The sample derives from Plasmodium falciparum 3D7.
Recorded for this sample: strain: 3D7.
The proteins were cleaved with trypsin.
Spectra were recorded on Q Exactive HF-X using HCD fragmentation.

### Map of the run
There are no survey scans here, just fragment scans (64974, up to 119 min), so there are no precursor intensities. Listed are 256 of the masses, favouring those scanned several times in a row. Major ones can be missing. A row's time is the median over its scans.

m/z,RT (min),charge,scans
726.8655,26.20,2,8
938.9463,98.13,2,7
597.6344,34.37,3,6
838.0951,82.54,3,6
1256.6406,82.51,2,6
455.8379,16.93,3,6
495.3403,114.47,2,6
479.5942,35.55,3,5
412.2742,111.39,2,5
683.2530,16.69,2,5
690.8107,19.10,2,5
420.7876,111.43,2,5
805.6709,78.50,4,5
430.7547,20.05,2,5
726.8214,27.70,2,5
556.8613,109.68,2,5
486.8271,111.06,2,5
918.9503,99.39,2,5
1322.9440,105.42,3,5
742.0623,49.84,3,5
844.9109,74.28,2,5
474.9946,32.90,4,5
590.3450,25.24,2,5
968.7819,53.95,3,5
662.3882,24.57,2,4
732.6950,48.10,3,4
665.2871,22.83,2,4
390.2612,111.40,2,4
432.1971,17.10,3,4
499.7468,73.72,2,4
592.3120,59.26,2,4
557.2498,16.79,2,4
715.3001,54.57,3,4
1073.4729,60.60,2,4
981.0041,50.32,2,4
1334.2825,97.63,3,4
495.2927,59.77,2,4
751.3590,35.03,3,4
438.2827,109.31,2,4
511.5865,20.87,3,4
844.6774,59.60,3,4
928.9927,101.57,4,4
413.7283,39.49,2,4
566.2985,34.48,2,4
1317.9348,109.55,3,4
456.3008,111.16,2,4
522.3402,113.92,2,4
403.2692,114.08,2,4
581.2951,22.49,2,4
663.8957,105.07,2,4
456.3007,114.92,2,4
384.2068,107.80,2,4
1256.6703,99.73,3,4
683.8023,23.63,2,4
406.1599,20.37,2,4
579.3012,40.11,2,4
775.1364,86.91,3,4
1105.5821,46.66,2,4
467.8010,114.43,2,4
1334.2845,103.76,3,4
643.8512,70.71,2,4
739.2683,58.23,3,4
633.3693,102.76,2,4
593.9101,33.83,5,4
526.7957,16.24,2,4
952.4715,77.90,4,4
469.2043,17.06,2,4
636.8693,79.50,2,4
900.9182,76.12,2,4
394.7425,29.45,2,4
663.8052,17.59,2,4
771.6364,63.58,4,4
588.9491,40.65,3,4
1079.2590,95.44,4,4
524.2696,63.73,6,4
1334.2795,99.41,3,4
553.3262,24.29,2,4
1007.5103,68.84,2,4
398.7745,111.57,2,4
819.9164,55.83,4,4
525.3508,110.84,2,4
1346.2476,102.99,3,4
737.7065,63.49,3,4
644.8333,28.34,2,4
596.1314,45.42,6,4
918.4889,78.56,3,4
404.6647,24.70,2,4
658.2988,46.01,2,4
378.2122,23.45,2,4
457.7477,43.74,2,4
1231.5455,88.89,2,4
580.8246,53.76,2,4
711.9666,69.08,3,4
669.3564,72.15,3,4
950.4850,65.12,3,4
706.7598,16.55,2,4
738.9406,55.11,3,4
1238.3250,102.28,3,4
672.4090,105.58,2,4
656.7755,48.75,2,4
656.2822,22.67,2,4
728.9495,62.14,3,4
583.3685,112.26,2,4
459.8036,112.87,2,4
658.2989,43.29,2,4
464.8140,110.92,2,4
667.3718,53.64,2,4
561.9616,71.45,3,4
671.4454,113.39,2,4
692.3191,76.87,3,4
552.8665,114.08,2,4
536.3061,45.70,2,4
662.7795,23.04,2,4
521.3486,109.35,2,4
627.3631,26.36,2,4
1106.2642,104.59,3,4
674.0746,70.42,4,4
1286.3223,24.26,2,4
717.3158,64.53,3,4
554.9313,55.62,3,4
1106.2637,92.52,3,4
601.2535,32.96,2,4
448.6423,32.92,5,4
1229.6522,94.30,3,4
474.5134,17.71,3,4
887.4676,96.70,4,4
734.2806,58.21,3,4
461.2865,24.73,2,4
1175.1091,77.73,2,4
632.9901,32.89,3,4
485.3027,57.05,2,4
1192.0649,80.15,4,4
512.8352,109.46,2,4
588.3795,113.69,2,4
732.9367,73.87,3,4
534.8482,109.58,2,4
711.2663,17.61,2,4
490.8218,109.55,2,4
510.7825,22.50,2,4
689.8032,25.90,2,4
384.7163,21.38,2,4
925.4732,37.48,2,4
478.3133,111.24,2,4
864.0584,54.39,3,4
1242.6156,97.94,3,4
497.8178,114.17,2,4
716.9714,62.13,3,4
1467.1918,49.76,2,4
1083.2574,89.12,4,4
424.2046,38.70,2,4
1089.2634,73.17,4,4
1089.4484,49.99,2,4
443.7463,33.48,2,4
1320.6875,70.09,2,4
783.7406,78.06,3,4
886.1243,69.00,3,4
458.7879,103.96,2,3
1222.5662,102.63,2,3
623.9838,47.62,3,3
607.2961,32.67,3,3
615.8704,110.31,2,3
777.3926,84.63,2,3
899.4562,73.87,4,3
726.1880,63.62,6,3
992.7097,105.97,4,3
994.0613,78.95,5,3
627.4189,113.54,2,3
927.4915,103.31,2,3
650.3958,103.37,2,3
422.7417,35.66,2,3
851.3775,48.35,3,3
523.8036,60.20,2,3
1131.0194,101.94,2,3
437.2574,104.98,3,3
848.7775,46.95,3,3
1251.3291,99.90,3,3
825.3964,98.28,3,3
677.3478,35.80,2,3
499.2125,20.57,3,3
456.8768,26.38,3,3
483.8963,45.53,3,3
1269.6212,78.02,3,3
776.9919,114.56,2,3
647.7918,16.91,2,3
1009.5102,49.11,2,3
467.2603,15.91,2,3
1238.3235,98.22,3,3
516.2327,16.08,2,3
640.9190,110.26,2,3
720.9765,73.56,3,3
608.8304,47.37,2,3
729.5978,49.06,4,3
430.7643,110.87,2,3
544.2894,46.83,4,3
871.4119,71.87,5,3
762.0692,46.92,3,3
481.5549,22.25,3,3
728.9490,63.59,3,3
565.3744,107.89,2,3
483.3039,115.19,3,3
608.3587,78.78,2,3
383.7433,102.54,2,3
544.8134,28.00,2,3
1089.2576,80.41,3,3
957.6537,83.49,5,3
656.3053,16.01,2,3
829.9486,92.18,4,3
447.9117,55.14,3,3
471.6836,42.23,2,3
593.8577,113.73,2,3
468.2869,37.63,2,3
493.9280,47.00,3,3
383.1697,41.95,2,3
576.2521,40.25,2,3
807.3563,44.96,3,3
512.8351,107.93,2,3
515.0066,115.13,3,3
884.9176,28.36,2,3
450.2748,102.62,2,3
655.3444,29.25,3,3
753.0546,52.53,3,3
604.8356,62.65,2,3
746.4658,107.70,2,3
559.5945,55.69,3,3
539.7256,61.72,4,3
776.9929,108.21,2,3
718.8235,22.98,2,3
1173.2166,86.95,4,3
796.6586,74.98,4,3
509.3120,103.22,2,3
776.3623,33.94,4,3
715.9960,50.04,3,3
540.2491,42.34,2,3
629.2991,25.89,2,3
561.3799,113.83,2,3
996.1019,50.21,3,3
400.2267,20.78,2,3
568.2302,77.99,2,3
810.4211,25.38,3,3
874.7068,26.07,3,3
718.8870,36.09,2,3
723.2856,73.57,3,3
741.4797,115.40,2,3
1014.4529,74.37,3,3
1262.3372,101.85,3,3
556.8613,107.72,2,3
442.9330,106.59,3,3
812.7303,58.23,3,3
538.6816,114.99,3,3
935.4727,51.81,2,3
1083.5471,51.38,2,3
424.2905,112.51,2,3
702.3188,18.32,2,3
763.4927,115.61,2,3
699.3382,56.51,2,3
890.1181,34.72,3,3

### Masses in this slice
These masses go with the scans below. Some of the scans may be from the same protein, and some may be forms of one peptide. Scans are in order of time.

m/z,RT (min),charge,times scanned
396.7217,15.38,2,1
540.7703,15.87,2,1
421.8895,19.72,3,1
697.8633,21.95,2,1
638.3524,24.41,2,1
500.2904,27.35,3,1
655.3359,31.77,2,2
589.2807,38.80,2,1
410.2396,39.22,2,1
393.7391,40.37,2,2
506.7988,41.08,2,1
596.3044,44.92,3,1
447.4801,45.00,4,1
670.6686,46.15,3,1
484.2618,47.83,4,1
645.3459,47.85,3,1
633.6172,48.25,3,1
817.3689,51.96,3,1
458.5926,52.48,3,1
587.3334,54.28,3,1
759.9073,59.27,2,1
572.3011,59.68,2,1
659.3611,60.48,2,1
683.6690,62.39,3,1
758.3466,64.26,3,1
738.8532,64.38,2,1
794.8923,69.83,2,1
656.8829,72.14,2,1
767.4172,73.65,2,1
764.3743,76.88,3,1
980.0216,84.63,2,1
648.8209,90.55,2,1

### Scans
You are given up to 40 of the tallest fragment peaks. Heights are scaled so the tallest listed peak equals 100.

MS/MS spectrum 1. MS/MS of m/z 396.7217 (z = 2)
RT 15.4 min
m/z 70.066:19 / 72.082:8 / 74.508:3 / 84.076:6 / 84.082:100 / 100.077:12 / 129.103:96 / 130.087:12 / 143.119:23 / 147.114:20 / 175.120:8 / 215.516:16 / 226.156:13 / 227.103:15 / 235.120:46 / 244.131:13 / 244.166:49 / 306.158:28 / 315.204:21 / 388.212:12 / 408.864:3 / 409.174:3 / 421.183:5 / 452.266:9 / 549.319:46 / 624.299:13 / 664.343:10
Likeliest peptide: KDPHAPK
Confidence in the match: 99%
Protein: High mobility group protein B1 (PF3D7_1202900, Q8I616)
Peak annotations: 70.07 (immonium P), 84.08 (immonium K-NH3), 129.10 (y1-H2O), 130.09 (y1-NH3), 147.11 (y1), 226.16 (y2-H2O), 227.10 (b2-NH3), 244.13 (b2), 244.17 (y2), 306.16 (int. PHA), 315.20 (y3), 388.21 (parent-NH3++), 421.18 (int. DPHA), 452.27 (y4), 549.32 (y5), 664.34 (y6)

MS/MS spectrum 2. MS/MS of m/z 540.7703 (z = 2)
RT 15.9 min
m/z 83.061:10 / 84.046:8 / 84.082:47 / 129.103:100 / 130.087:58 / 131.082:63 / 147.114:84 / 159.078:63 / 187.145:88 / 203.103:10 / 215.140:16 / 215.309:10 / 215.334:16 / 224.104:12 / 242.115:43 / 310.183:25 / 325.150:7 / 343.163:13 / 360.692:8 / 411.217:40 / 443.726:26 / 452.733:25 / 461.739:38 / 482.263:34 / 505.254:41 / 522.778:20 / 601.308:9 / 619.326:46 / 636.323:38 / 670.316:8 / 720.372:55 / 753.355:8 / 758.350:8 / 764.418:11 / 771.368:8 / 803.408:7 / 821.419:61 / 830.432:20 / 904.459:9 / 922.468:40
Likeliest peptide: ASTTTHATYK
Confidence in the match: 99%
Protein: Rhoptry-associated protein 2 (PF3D7_0501600, Q8I484)
Peak annotations: 84.08 (immonium K-NH3), 129.10 (y1-H2O), 130.09 (y1-NH3), 131.08 (a2), 147.11 (y1), 159.08 (b2), 203.10 (int. TT), 242.12 (b3-H2O), 343.16 (b4-H2O), 360.69 (y6++), 411.22 (y7++), 452.73 (y8-H2O++), 461.74 (y8++), 482.26 (y4), 505.25 (y9++), 601.31 (y5-H2O), 619.33 (y5), 670.32 (b7), 720.37 (y6), 753.36 (b8-H2O), 771.37 (b8), 803.41 (y7-H2O), 821.42 (y7), 904.46 (y8-H2O), 922.47 (y8)

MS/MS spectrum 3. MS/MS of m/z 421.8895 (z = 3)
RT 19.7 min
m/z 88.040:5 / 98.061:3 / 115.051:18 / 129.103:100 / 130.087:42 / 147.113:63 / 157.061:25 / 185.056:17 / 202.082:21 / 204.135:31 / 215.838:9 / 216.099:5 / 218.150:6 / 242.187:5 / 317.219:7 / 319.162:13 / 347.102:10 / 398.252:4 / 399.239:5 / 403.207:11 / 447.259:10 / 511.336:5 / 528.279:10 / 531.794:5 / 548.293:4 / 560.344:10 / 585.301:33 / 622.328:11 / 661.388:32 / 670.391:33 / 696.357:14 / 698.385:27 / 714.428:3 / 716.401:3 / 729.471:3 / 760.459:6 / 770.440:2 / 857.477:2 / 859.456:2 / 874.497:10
Likeliest peptide: SNSTNVTLKDGK
Confidence in the match: 99%
Protein: 60S ribosomal protein L28 (PF3D7_1142500, Q8IHU0)
Peak annotations: 88.04 (immonium D), 129.10 (y1-H2O), 130.09 (y1-NH3), 147.11 (y1), 185.06 (b2-NH3), 202.08 (b2), 204.14 (y2), 216.10 (int. TN), 242.19 (int. LK), 319.16 (y3), 447.26 (y4), 531.79 (y10++), 560.34 (y5), 661.39 (y6), 760.46 (y7), 857.48 (y8-NH3), 874.50 (y8)

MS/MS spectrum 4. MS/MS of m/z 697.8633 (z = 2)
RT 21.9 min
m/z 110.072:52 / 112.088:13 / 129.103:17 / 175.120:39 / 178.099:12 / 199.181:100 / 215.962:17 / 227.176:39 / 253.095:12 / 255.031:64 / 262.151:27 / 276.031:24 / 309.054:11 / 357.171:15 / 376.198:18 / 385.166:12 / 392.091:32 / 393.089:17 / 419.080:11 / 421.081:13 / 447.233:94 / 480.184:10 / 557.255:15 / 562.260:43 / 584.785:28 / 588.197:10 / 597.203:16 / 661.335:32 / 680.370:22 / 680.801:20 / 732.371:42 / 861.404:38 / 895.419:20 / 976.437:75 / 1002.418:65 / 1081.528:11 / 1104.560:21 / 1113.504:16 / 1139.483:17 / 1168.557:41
Likeliest peptide: IISSVEQKEM(+15.99)SK
Confidence in the match: 90%
Protein: 14-3-3 protein I (14-3-3I, C0H4V6)
Peak annotations: 129.10 (y1-H2O), 199.18 (a2), 227.18 (b2), 584.79 (y10++), 895.42 (y7), 1081.53 (y9), 1104.56 (y10-CH4SO), 1168.56 (y10)

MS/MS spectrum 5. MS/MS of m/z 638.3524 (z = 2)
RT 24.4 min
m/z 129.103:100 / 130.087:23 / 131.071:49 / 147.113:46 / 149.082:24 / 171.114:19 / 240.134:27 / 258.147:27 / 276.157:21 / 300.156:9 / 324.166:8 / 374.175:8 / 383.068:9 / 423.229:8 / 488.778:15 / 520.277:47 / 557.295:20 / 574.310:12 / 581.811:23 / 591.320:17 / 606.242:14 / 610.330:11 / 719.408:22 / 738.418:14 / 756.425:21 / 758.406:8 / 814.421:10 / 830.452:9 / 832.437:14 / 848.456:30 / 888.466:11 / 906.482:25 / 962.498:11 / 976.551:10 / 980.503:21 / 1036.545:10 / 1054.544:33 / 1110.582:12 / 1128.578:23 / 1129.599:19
Likeliest peptide: LGEKEKAPFEK
Confidence in the match: 99%
Protein: High mobility group protein B1 (PF3D7_1202900, Q8I616)
Peak annotations: 129.10 (y1-H2O), 130.09 (y1-NH3), 147.11 (y1), 171.11 (b2), 258.15 (y2-H2O), 276.16 (y2), 300.16 (b3), 374.18 (int. PFE), 423.23 (y3), 488.78 (y8++), 520.28 (y4), 557.30 (b5), 581.81 (y10++), 591.32 (y5), 719.41 (y6), 738.42 (b7-H2O), 756.43 (b7), 830.45 (y7-H2O), 848.46 (y7), 976.55 (y8), 1129.60 (b10)

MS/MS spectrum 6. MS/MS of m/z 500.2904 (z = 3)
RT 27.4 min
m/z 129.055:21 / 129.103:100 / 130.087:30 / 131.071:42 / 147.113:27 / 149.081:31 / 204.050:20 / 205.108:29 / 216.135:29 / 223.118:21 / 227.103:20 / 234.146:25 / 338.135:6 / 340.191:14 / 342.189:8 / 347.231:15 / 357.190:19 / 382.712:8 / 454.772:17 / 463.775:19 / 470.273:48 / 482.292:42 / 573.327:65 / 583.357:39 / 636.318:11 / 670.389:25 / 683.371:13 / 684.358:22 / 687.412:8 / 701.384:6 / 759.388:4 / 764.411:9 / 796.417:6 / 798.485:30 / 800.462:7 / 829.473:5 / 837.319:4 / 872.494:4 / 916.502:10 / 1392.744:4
Likeliest peptide: RAEIISKQPELSK
Confidence in the match: 99%
Protein: High mobility group protein B1 (PF3D7_1202900, Q8I616)
Peak annotations: 129.10 (y1-H2O), 130.09 (y1-NH3), 147.11 (y1), 216.14 (y2-H2O), 227.10 (int. PE), 234.15 (y2), 342.19 (y6-H2O++), 347.23 (y3), 357.19 (b3), 454.77 (b8-H2O++), 463.78 (b8++), 470.27 (b4), 573.33 (y5), 583.36 (b5), 670.39 (b6), 683.37 (y6-H2O), 684.36 (y6-NH3), 701.38 (y6), 798.49 (b7), 829.47 (y7), 916.50 (y8)

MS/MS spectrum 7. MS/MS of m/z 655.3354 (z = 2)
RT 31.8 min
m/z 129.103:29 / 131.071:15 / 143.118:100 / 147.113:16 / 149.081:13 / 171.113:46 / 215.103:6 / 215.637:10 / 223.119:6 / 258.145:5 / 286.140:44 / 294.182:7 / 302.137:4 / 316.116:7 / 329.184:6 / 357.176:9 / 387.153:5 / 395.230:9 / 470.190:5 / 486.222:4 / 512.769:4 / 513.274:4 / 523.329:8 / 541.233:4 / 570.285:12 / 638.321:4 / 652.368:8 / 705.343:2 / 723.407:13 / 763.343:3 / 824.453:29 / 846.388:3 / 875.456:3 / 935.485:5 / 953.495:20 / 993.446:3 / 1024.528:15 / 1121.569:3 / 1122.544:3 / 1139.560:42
Likeliest peptide: AVDAETAEKTFK
Confidence in the match: 75%
Competing matches: none of these, probability 25%
Peak annotations: 129.10 (y1-H2O), 143.12 (a2), 147.11 (y1), 171.11 (b2), 215.10 (int. VD), 258.15 (a3), 286.14 (b3), 294.18 (y2), 302.14 (int. AET), 316.12 (int. DAE), 329.18 (a4), 357.18 (b4), 395.23 (y3), 486.22 (b5), 512.77 (y9++), 513.27 (y9++ 13C), 523.33 (y4), 570.29 (y10++), 652.37 (y5), 723.41 (y6), 824.45 (y7), 935.49 (y8-H2O), 953.50 (y8), 1024.53 (y9), 1122.54 (y10-NH3), 1139.56 (y10)

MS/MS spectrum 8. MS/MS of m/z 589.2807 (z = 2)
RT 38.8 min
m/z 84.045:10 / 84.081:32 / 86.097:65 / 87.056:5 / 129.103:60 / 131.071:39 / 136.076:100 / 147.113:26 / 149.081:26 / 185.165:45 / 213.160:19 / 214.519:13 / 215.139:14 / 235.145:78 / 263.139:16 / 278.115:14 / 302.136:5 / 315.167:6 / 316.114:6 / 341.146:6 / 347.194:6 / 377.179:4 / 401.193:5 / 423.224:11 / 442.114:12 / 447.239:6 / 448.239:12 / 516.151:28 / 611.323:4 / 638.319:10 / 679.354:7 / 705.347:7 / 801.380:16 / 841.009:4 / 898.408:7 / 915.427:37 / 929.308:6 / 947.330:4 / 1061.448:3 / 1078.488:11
Likeliest peptide: VYNYNTFEK
Confidence in the match: 99%
Protein: Coatomer subunit beta' (PF3D7_0905900, Q8I390)
Peak annotations: 84.05 (immonium E-H2O), 84.08 (immonium K-NH3), 87.06 (immonium N), 129.10 (y1-H2O), 136.08 (immonium Y), 147.11 (y1), 235.15 (a2), 263.14 (b2), 278.12 (int. YN), 377.18 (b3), 401.19 (y6++), 423.22 (y3), 638.32 (y5), 801.38 (y6), 915.43 (y7), 1061.45 (y8-NH3), 1078.49 (y8)

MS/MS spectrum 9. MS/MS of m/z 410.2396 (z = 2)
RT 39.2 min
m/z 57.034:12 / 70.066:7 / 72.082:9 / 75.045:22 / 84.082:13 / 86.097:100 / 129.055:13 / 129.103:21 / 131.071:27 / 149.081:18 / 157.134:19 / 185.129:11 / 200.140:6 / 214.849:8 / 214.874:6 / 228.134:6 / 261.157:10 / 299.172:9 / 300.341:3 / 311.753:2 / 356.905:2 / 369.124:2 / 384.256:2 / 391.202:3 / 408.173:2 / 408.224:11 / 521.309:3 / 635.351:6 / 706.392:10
Likeliest peptide: IANIFNK
Confidence in the match: 99%
Protein: Protein GCN20 (PF3D7_1121700, Q8IIE9)
Peak annotations: 84.08 (immonium K-NH3), 86.10 (immonium L/I), 129.10 (y1-H2O), 157.13 (a2), 185.13 (b2), 200.14 (int. NI-CO), 228.13 (int. NI), 261.16 (y2), 299.17 (b3), 391.20 (y3-NH3), 408.22 (y3), 521.31 (y4), 635.35 (y5), 706.39 (y6)

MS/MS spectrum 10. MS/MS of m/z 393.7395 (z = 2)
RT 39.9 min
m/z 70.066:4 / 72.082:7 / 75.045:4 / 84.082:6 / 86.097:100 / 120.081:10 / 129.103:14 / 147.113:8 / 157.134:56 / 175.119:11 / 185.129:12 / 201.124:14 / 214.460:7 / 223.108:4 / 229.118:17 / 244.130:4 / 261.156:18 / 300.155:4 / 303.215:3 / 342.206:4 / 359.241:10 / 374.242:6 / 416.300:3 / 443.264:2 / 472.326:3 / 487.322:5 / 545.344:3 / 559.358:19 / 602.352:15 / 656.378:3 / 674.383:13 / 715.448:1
Likeliest peptide: AIDLLNK
Confidence in the match: 99%
Protein: Heat shock protein 101 (PF3D7_1116800, Q8IIJ8)
Peak annotations: 84.08 (immonium K-NH3), 86.10 (immonium L/I), 129.10 (y1-H2O), 147.11 (y1), 157.13 (a2), 185.13 (b2), 244.13 (y2-NH3), 261.16 (y2), 300.16 (b3), 374.24 (y3), 487.32 (y4), 602.35 (y5)
Probable co-eluting peptide: LDSILAR (2+), giving 175.12 (y1), 229.12 (b2), 359.24 (y3), 472.33 (y4), 559.36 (y5), 674.38 (y6)

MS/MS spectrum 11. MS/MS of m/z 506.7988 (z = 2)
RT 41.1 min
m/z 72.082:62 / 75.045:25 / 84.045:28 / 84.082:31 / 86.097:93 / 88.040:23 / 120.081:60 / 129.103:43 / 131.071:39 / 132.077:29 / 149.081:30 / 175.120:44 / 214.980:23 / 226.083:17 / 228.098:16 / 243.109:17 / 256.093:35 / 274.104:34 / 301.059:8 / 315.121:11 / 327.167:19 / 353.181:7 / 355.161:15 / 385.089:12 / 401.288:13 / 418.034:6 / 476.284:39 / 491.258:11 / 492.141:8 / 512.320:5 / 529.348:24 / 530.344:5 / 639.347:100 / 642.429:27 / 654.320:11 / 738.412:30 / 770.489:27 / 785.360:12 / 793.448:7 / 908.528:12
Likeliest peptide: NQQIQLLR
Confidence in the match: 99%
Protein: Myosin F, putative (PF3D7_1329100, Q8IE50)
Peak annotations: 84.05 (immonium Q-NH3), 86.10 (immonium L/I), 175.12 (y1), 226.08 (b2-NH3), 243.11 (b2), 401.29 (y3), 512.32 (y4-NH3), 529.35 (y4), 642.43 (y5), 770.49 (y6)

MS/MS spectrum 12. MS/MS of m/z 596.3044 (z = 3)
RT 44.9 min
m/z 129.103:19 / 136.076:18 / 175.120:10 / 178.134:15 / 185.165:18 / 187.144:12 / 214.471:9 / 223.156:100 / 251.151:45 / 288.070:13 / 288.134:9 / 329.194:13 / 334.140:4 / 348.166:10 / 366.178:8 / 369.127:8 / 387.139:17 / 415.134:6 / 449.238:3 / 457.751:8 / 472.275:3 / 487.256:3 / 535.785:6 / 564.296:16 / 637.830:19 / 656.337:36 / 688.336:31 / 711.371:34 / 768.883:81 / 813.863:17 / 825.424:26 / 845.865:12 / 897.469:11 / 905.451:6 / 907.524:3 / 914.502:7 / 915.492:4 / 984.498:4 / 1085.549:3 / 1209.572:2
Likeliest peptide: HIDFATTSPFGGARPGR
Confidence in the match: 90%
Protein: 40S ribosomal protein S9, putative (PF3D7_0520000, Q8I3R0)
Peak annotations: 175.12 (y1), 223.16 (a2), 251.15 (b2), 329.19 (y3), 334.14 (int. DFA), 348.17 (b3-H2O), 366.18 (b3), 449.24 (y9-NH3++), 457.75 (y9++), 637.83 (y13++), 711.37 (y14++), 768.88 (y15++), 825.42 (y16++), 897.47 (y9-NH3), 914.50 (y9), 984.50 (y10-NH3), 1085.55 (y11-NH3)

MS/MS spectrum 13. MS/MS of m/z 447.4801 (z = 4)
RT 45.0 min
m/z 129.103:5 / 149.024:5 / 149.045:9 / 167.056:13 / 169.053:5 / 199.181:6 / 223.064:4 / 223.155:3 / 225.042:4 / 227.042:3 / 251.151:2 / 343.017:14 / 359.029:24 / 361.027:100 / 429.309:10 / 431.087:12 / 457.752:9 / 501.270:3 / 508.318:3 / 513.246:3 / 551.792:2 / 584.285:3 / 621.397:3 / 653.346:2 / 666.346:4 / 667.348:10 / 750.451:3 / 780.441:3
Likeliest peptide: HIDFATTSPFGGARPGR
Confidence in the match: 90%
Protein: 40S ribosomal protein S9, putative (PF3D7_0520000, Q8I3R0)
Peak annotations: 223.16 (a2), 251.15 (b2), 457.75 (y9++), 501.27 (y10++), 513.25 (b4), 551.79 (y11++), 584.29 (b5), 653.35 (y7-NH3)

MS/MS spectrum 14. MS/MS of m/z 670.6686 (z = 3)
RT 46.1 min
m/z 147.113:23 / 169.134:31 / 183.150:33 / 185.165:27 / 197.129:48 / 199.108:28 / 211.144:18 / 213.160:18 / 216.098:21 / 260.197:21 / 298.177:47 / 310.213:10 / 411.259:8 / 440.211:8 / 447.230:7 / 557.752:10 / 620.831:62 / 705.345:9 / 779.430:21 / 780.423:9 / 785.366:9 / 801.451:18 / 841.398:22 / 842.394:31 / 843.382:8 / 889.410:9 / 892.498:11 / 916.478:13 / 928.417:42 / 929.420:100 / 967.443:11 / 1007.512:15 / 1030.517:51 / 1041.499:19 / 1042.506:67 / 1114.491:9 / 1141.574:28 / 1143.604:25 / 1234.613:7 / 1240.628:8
Likeliest peptide: NTLTTNMNLDSSSLTNRK
Confidence in the match: 90%
Protein: Exportin-1, putative (PF3D7_0302900, O77312)
Peak annotations: 147.11 (y1), 216.10 (b2), 1007.51 (y9)

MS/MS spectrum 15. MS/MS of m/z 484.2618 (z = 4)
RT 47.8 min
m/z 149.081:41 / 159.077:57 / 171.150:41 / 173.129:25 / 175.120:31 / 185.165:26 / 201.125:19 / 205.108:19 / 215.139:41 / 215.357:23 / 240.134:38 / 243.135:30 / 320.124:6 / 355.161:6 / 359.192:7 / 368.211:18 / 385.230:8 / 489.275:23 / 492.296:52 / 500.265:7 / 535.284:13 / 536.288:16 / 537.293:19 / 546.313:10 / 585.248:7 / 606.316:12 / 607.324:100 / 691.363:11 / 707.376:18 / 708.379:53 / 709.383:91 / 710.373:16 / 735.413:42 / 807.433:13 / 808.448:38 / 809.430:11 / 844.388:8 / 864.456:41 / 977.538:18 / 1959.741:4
Likeliest peptide: LEKETNELLEKDGFIR
Confidence in the match: 99%
Protein: Long-chain-fatty-acid--CoA ligase (PF3D7_0525100, Q8I3L4)
Peak annotations: 175.12 (y1), 215.14 (a2), 243.14 (b2), 320.12 (int. DGF), 359.19 (int. KET), 368.21 (y6++), 489.28 (y8++), 492.30 (y4), 500.27 (b4), 537.29 (y9-NH3++), 607.32 (y5), 709.38 (y12-NH3++), 735.41 (y6), 844.39 (b7), 864.46 (y7), 977.54 (y8)

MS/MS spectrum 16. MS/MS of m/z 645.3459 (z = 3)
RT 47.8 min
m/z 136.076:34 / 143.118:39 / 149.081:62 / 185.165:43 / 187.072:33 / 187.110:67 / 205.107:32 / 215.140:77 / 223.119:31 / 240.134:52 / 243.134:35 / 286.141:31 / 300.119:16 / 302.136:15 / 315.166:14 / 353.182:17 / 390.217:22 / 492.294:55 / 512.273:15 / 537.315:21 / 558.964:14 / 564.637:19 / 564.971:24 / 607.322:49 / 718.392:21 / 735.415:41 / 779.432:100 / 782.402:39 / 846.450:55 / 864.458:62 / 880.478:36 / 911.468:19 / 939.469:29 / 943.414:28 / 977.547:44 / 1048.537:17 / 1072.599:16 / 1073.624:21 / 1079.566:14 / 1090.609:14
Same neutral mass as scan 15, in a different charge state and at about the same time. Shared peaks include that scan's b2, y4, y5, y6, y7 and y8.
Likeliest peptide: LEKETNELLEKDGFIR
Confidence in the match: 99%
Protein: Long-chain-fatty-acid--CoA ligase (PF3D7_0525100, Q8I3L4)
Peak annotations: 215.14 (a2), 243.13 (b2), 492.29 (y4), 564.64 (y14+++), 564.97 (y14+++ 13C), 607.32 (y5), 718.39 (y6-NH3), 735.42 (y6), 782.40 (y13++), 846.45 (y14++), 864.46 (y7), 939.47 (b8-H2O), 977.55 (y8), 1072.60 (y9-H2O), 1090.61 (y9)

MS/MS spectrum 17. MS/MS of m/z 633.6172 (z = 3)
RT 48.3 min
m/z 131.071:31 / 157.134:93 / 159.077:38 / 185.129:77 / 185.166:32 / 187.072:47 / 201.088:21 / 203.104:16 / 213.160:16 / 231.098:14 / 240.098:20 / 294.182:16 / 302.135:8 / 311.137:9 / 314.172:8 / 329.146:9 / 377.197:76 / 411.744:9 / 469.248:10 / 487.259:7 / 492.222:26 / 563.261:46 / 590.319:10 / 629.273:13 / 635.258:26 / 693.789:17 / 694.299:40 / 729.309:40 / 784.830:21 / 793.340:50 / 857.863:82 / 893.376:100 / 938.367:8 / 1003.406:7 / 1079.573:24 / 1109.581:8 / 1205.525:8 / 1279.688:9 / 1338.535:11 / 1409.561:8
Likeliest peptide: LAEQAERYDEMADAMR
Confidence in the match: 99%
Protein: 14-3-3 protein I (14-3-3I, C0H4V6)
Peak annotations: 157.13 (a2), 159.08 (int. AD-CO), 185.13 (b2), 187.07 (int. AD), 201.09 (int. AE), 311.14 (int. AEQ-H2O), 314.17 (b3), 329.15 (int. AEQ), 377.20 (y3), 492.22 (y4), 563.26 (y5), 629.27 (y10++), 693.79 (y11++), 694.30 (y6), 729.31 (y12++), 784.83 (y13-NH3++), 793.34 (y13++), 857.86 (y14++), 893.38 (y15++), 938.37 (y8), 1205.53 (b10)

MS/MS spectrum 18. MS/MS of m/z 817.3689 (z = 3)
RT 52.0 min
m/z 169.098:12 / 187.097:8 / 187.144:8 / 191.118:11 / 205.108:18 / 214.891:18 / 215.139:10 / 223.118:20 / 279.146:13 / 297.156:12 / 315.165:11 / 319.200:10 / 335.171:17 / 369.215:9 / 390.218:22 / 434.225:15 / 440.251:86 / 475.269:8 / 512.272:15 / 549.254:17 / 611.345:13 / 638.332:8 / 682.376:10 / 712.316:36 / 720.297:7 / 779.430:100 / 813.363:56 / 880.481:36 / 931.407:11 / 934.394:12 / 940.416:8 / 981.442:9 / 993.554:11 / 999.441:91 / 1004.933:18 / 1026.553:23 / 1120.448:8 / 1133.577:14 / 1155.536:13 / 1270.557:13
Likeliest peptide: AFKQYANDNGADGVWTYDDATK
Confidence in the match: 40%
Competing matches: none of these, probability 60%
Peak annotations: 191.12 (a2), 319.20 (y3), 434.23 (y4), 475.27 (b4), 549.25 (y5), 638.33 (b5), 712.32 (y6), 813.36 (y7), 981.44 (y8-H2O), 999.44 (y8), 1155.54 (y10), 1270.56 (y11)

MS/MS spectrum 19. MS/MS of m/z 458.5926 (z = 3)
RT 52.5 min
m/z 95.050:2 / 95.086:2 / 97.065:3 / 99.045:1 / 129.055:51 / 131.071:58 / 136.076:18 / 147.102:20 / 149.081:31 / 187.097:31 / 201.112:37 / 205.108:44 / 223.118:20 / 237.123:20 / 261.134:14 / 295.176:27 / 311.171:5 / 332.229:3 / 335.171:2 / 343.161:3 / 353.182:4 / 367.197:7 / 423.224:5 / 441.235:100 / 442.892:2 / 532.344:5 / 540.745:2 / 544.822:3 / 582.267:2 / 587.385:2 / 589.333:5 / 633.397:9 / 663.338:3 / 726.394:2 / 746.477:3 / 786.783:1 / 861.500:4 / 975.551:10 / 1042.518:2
Likeliest peptide: ADVINDLTSIGKK
Confidence in the match: 90%
Protein: Long-chain-fatty-acid--CoA ligase (PF3D7_0525100, Q8I3L4)
Peak annotations: 332.23 (y3), 532.34 (y5), 544.82 (y10++), 633.40 (y6), 746.48 (y7), 861.50 (y8), 975.55 (y9)

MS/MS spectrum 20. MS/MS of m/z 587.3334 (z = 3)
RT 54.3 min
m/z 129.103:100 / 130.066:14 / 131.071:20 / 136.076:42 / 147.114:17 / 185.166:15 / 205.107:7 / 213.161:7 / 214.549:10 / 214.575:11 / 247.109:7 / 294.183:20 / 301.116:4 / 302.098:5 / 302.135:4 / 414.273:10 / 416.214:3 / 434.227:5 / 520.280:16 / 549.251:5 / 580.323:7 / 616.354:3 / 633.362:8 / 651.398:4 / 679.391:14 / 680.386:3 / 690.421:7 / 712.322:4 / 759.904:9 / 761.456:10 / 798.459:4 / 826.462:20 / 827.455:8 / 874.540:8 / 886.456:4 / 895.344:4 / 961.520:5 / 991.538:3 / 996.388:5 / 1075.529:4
Likeliest peptide: IKATDEEVIKLPEFK
Confidence in the match: 99%
Protein: Long-chain-fatty-acid--CoA ligase (PF3D7_0525100, Q8I3L4)
Peak annotations: 129.10 (y1-H2O), 147.11 (y1), 294.18 (y2), 414.27 (b4), 416.21 (int. KATD), 520.28 (y4), 616.35 (y10++), 633.36 (y5), 759.90 (y13++), 761.46 (y6), 874.54 (y7), 886.46 (b8)

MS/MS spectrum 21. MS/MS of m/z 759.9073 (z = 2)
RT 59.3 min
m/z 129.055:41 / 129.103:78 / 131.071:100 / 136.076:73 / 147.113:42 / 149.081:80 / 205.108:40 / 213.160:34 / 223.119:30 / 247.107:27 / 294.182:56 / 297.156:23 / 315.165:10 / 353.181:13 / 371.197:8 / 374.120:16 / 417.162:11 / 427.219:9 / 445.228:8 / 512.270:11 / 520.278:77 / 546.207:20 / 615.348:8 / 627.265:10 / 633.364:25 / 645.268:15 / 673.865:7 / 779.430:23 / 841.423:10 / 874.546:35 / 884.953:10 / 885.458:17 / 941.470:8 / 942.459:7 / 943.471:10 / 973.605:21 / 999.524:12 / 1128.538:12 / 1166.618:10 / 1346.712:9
Against scan 20, the neutral mass is about 241.18 Da lighter. The peaks in common include scan 20's y1, y2, y4, y5 and y7. Shifted by that mass: that scan's b8 to 645.27 (b6 here).
Likeliest peptide: ATDEEVIKLPEFK
Confidence in the match: 99%
Protein: Long-chain-fatty-acid--CoA ligase (PF3D7_0525100, Q8I3L4)
Peak annotations: 129.10 (y1-H2O), 147.11 (y1), 294.18 (y2), 374.12 (int. DEE), 417.16 (b4), 520.28 (y4), 546.21 (b5), 615.35 (y5-H2O), 627.27 (b6-H2O), 633.36 (y5), 645.27 (b6), 673.87 (y11++), 874.55 (y7), 973.61 (y8), 999.52 (b9), 1346.71 (y11)

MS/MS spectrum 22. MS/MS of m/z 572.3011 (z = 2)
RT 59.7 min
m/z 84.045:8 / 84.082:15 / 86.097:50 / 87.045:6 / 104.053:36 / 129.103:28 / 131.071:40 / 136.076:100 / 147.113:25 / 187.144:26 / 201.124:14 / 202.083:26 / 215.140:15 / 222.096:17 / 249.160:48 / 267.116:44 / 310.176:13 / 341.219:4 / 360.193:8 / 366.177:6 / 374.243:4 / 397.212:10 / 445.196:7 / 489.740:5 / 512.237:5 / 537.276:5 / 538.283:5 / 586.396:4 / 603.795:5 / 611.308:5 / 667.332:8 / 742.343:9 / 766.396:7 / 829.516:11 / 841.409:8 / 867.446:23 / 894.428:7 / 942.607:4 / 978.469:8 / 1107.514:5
Likeliest peptide: YLTVEDIYK
Confidence in the match: 99%
Protein: Aminodeoxychorismate lyase (PF3D7_1458400, Q8IKP7)
Peak annotations: 84.05 (immonium E-H2O), 84.08 (immonium K-NH3), 86.10 (immonium L/I), 129.10 (y1-H2O), 136.08 (immonium Y), 147.11 (y1), 187.14 (int. LT-CO), 201.12 (int. TV), 215.14 (int. LT), 249.16 (a2), 310.18 (y2), 360.19 (b3-H2O), 445.20 (int. TVED), 538.28 (y4), 667.33 (y5), 766.40 (y6), 867.45 (y7)
Probable co-eluting peptide: MYTIVEHVMVDSYK (3+), giving 512.24 (y4), 742.34 (y6), 841.41 (y7), 978.47 (y8), 1107.51 (y9)

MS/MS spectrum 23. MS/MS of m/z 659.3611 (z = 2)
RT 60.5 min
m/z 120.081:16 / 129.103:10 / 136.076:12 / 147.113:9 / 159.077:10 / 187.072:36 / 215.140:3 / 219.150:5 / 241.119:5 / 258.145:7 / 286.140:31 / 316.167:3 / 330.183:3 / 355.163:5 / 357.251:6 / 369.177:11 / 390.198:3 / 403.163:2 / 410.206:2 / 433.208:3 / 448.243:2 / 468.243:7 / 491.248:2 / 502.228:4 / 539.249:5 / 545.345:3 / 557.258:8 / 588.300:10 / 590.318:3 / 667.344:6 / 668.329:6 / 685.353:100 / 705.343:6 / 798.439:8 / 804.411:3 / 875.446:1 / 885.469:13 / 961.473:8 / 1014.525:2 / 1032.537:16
Likeliest peptide: none found
A peptide near this m/z would explain some peaks: DAVFSLPPTNEK (2+), giving 147.11 (y1), 187.07 (b2), 286.14 (b3), 390.20 (y3), 433.21 (b4), 491.25 (y4), 588.30 (y5), 685.35 (y6), 798.44 (y7), 885.47 (y8), 1032.54 (y9)

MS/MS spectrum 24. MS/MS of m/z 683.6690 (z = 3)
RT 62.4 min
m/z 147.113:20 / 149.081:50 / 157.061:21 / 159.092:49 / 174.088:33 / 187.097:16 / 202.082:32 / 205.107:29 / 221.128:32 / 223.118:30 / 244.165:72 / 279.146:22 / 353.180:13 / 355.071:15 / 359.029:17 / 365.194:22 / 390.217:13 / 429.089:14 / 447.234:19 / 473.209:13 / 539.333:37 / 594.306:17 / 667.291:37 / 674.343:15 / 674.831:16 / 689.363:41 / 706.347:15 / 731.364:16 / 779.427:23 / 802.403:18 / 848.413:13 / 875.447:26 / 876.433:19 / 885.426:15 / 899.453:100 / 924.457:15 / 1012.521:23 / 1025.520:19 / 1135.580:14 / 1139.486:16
Likeliest peptide: NSDENILNHLPAHFNWK
Confidence in the match: 99%
Protein: Glutamine-dependent NAD(+) synthetase, putative (PF3D7_0926700, Q8I2P2)
Peak annotations: 147.11 (y1), 159.09 (immonium W), 174.09 (a2), 202.08 (b2), 365.19 (int. LNH), 447.23 (y3), 594.31 (y4), 731.36 (y5), 802.40 (y6), 899.45 (y7), 924.46 (y15++), 1012.52 (y8)

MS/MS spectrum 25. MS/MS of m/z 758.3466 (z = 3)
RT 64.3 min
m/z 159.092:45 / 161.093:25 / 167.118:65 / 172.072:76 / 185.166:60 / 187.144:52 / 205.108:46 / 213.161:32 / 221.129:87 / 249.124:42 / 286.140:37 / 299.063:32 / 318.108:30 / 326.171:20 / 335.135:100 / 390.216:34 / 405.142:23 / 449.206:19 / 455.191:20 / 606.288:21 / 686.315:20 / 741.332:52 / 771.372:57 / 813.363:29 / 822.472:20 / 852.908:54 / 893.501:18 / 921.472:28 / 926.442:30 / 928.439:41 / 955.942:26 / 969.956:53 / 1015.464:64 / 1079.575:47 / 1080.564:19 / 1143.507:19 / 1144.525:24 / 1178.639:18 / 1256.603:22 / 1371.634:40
Likeliest peptide: NGYSFYGIDLQSHGQSEGWK
Confidence in the match: 99%
Protein: Prodrug activation and resistance esterase (PF3D7_0709700, Q8IBZ2)
Peak annotations: 159.09 (immonium W), 172.07 (b2), 286.14 (int. GID), 318.11 (b3-NH3), 335.14 (b3), 390.22 (y3), 405.14 (b4-NH3), 449.21 (int. YGID), 455.19 (int. GYSF), 606.29 (y5), 686.32 (y12++), 771.37 (y14++), 852.91 (y15++), 926.44 (y16++), 928.44 (y8), 969.96 (y17++), 1015.46 (y9), 1143.51 (y10), 1256.60 (y11), 1371.63 (y12)

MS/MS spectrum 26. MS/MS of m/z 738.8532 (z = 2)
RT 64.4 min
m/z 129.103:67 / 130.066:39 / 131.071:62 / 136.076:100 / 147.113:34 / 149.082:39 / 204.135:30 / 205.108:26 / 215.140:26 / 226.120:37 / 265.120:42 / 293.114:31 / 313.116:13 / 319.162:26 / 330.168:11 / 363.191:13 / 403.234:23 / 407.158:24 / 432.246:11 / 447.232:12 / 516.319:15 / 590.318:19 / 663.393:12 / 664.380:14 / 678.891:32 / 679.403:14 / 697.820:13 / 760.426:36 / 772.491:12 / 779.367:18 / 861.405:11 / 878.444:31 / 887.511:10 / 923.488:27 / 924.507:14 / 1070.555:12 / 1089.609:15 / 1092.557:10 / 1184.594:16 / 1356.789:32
Likeliest peptide: YENFYGINITDK
Confidence in the match: 99%
Protein: Heat shock protein 101 (PF3D7_1116800, Q8IIJ8)
Peak annotations: 129.10 (y1-H2O), 136.08 (immonium Y), 147.11 (y1), 265.12 (a2), 293.11 (b2), 330.17 (int. ITD), 363.19 (y3), 407.16 (b3), 590.32 (y5), 760.43 (y7), 923.49 (y8), 1070.56 (y9), 1184.59 (y10)
Probable co-eluting peptide: LGEHNIDVLEGNEQFINAAK (3+), giving 403.23 (y4), 516.32 (y5), 779.37 (b7), 878.44 (b8)

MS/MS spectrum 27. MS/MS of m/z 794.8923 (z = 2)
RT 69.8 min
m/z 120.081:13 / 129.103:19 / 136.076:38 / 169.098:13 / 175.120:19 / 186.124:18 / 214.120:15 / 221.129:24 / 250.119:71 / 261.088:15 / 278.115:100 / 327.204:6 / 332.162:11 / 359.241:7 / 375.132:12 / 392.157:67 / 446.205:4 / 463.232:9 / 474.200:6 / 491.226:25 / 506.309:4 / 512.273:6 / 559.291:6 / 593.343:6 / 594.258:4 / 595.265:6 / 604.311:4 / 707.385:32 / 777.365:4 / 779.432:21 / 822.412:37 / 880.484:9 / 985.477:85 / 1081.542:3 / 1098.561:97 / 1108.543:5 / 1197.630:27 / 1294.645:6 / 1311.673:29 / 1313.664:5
Likeliest peptide: NYNVLYDNSFALR
Confidence in the match: 99%
Protein: Thioredoxin peroxidase 2 (tpx2, Q9BKL4)
Peak annotations: 120.08 (immonium F), 136.08 (immonium Y), 175.12 (y1), 186.12 (int. NV-CO), 214.12 (int. NV), 250.12 (a2), 261.09 (b2-NH3), 278.12 (b2), 327.20 (int. NVL), 359.24 (y3), 375.13 (b3-NH3), 392.16 (b3), 463.23 (a4), 474.20 (b4-NH3), 491.23 (b4), 506.31 (y4), 593.34 (y5), 604.31 (b5), 707.39 (y6), 822.41 (y7), 985.48 (y8), 1081.54 (y9-NH3), 1098.56 (y9), 1197.63 (y10), 1294.65 (y11-NH3), 1311.67 (y11)

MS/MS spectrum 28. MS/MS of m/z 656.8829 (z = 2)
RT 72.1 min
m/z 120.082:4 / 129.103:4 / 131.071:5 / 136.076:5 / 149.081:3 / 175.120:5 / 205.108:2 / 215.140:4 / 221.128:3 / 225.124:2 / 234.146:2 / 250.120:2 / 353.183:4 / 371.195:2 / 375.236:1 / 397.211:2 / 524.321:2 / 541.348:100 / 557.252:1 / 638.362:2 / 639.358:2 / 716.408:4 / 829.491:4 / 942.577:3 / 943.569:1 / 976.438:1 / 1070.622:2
Likeliest peptide: EIQLLNNISLR
Confidence in the match: 99%
Protein: Uncharacterized protein (PF3D7_0508900, Q8I414)
Peak annotations: 175.12 (y1), 215.14 (a2), 225.12 (b2-H2O), 353.18 (b3-H2O), 371.20 (b3), 375.24 (y3), 716.41 (y6), 829.49 (y7), 942.58 (y8)

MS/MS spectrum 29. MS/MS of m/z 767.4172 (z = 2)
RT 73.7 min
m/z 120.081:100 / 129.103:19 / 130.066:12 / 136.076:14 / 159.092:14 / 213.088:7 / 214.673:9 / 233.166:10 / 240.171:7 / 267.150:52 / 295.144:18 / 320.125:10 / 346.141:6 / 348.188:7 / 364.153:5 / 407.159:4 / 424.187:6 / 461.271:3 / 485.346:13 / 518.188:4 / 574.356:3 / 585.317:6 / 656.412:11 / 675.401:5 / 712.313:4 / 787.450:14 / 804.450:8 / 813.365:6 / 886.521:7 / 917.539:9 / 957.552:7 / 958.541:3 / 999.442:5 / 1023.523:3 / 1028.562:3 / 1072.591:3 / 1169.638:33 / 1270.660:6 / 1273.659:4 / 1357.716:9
Likeliest peptide: LFNNQIETLLNSK
Confidence in the match: 99%
Protein: Uncharacterized protein (PF3D7_0820900, Q8IB43)
Peak annotations: 120.08 (immonium F), 129.10 (y1-H2O), 233.17 (a2), 348.19 (y3), 461.27 (y4), 574.36 (y5), 675.40 (y6), 804.45 (y7), 917.54 (y8), 1028.56 (y9-NH3), 1169.64 (b10-NH3), 1273.66 (y11)

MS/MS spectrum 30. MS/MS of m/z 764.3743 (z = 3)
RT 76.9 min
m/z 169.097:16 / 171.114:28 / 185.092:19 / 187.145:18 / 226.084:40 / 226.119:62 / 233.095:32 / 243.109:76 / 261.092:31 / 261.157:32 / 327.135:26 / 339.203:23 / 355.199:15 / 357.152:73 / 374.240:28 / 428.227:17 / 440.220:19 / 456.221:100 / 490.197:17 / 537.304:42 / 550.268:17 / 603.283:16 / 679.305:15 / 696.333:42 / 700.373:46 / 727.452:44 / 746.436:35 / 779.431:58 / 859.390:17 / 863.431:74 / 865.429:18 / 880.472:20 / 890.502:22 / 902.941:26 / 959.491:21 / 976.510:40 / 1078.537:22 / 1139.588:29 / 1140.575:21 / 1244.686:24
Likeliest peptide: NQNVPQINNEYIYYYLNK with an M+1 precursor
Confidence in the match: 55%
Competing matches: NQNVPQIN(+0.98)NEYIYYYLNK, probability 20%; NQNVPQINN(+0.98)EYIYYYLNK, probability 15%
A deamidated peptide is hard to tell from a heavier isotope of the unmodified one.
Protein: AP2 domain transcription factor, putative (PF3D7_0613800, C6KSY0)
Peak annotations for the first candidate: 226.08 (b2-NH3), 226.12 (int. PQ), 243.11 (b2), 261.16 (y2), 327.14 (int. YY), 339.20 (int. PQI), 357.15 (b3), 374.24 (y3), 428.23 (a4), 440.22 (int. YIY), 456.22 (b4), 490.20 (int. YYY), 537.30 (y4), 603.28 (int. YIYY), 696.33 (int. PQINNE), 700.37 (y5), 863.43 (y6), 959.49 (y7-NH3), 976.51 (y7), 1139.59 (y8)

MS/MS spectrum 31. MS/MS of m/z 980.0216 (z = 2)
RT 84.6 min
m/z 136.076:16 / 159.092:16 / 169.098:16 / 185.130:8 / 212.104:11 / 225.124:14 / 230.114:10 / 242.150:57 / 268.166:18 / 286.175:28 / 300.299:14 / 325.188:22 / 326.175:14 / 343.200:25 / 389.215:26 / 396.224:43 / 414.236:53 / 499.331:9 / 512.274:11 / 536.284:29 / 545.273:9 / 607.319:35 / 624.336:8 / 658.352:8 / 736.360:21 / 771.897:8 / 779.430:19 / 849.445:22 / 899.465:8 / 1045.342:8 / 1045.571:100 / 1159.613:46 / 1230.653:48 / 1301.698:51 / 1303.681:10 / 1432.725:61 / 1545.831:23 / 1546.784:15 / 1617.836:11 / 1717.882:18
Likeliest peptide: IQTAIMAANPVLEAFGNAK
Confidence in the match: 99%
Protein: Myosin-A (MyoA, Q8IDR3)
Peak annotations: 185.13 (int. AI), 212.10 (int. NP), 225.12 (b2-NH3), 230.11 (int. QT), 242.15 (b2), 268.17 (int. TAI-H2O), 286.18 (int. TAI), 325.19 (b3-H2O), 326.18 (b3-NH3), 343.20 (b3), 389.22 (y4), 396.22 (b4-H2O), 414.24 (b4), 536.28 (y5), 607.32 (y6), 658.35 (b6), 736.36 (y7), 849.45 (y8), 1045.57 (y10), 1159.61 (y11), 1230.65 (y12), 1301.70 (y13), 1432.73 (y14), 1545.83 (y15), 1717.88 (y17)

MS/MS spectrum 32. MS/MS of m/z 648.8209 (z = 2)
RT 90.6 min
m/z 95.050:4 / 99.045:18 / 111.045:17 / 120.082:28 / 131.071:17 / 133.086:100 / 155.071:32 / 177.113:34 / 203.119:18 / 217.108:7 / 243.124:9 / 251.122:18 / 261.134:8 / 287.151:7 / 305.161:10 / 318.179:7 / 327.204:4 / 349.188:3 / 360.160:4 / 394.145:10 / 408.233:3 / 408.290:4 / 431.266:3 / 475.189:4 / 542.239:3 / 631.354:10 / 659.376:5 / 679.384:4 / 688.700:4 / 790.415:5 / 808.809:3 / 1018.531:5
Likeliest peptide: FMDIMDIIGKN
Confidence in the match: 99%
Protein: Uncharacterized protein (PF3D7_1006500, Q8IJX6)
Peak annotations: 120.08 (immonium F), 251.12 (a2), 318.18 (y3), 394.15 (b3), 431.27 (y4), 659.38 (y6), 790.42 (y7), 1018.53 (y9)

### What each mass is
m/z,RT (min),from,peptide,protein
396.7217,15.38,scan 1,KDPHAPK,High mobility group protein B1 (Q8I616)
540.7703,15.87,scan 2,ASTTTHATYK,Rhoptry-associated protein 2 (Q8I484)
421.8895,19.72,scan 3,SNSTNVTLKDGK,60S ribosomal protein L28 (Q8IHU0)
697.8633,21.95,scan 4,IISSVEQKEM(+15.99)SK,14-3-3I
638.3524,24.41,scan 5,LGEKEKAPFEK,High mobility group protein B1 (Q8I616)
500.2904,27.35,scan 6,RAEIISKQPELSK,High mobility group protein B1 (Q8I616)
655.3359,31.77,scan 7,AVDAETAEKTFK (uncertain),-
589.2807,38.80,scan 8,VYNYNTFEK,Coatomer subunit beta' (Q8I390)
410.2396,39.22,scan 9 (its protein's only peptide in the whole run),IANIFNK,Protein GCN20 (Q8IIE9) (rests on one peptide)
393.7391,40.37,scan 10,AIDLLNK,Heat shock protein 101 (Q8IIJ8)
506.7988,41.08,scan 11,NQQIQLLR,"Myosin F, putative (Q8IE50)"
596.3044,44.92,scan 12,HIDFATTSPFGGARPGR,"40S ribosomal protein S9, putative (Q8I3R0)"
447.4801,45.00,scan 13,HIDFATTSPFGGARPGR,"40S ribosomal protein S9, putative (Q8I3R0)"
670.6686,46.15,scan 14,NTLTTNMNLDSSSLTNRK,"Exportin-1, putative (O77312)"
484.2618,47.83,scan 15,LEKETNELLEKDGFIR,Long-chain-fatty-acid--CoA ligase (Q8I3L4)
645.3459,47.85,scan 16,LEKETNELLEKDGFIR,Long-chain-fatty-acid--CoA ligase (Q8I3L4)
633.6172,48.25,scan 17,LAEQAERYDEMADAMR,14-3-3I
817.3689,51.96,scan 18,AFKQYANDNGADGVWTYDDATK (only a guess),-
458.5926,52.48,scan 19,ADVINDLTSIGKK,Long-chain-fatty-acid--CoA ligase (Q8I3L4)
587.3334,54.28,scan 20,IKATDEEVIKLPEFK,Long-chain-fatty-acid--CoA ligase (Q8I3L4)
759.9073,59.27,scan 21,ATDEEVIKLPEFK,Long-chain-fatty-acid--CoA ligase (Q8I3L4)
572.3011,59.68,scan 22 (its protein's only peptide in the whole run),YLTVEDIYK,Aminodeoxychorismate lyase (Q8IKP7) (rests on one peptide)
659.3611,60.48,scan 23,unassigned,-
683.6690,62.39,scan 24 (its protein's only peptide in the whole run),NSDENILNHLPAHFNWK,"Glutamine-dependent NAD(+) synthetase, putative (Q8I2P2) (rests on one peptide)"
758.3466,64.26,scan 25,NGYSFYGIDLQSHGQSEGWK,Prodrug activation and resistance esterase (Q8IBZ2)
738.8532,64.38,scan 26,YENFYGINITDK,Heat shock protein 101 (Q8IIJ8)
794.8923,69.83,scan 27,NYNVLYDNSFALR,tpx2
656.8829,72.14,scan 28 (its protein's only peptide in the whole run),EIQLLNNISLR,Uncharacterized protein (Q8I414) (rests on one peptide)
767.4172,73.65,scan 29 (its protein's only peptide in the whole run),LFNNQIETLLNSK,Uncharacterized protein (Q8IB43) (rests on one peptide)
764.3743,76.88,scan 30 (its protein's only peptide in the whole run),NQNVPQINNEYIYYYLNK with an M+1 precursor (uncertain),"AP2 domain transcription factor, putative (C6KSY0) (rests on one peptide)"
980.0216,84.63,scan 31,IQTAIMAANPVLEAFGNAK,MyoA
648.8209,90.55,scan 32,FMDIMDIIGKN,Uncharacterized protein (Q8IJX6)

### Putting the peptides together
- Scans 1, 5 and 6: 3 peptides of High mobility group protein B1 (PF3D7_1202900, Q8I616). These scans cover residues 16-22, 36-48 and 64-74 of its 97 residues.
- Scans 4 and 17: 2 peptides of 14-3-3 protein I (14-3-3I, C0H4V6). These scans cover residues 20-35 and 74-85 of its 262 residues.
- Scans 10 and 26: 2 peptides of Heat shock protein 101 (PF3D7_1116800, Q8IIJ8). These scans cover residues 386-397 and 419-425 of its 906 residues.
- Scans 15, 16, 19, 20 and 21: 4 peptides of Long-chain-fatty-acid--CoA ligase (PF3D7_0525100, Q8I3L4). These scans cover residues 497-512 and 592-619 of its 673 residues.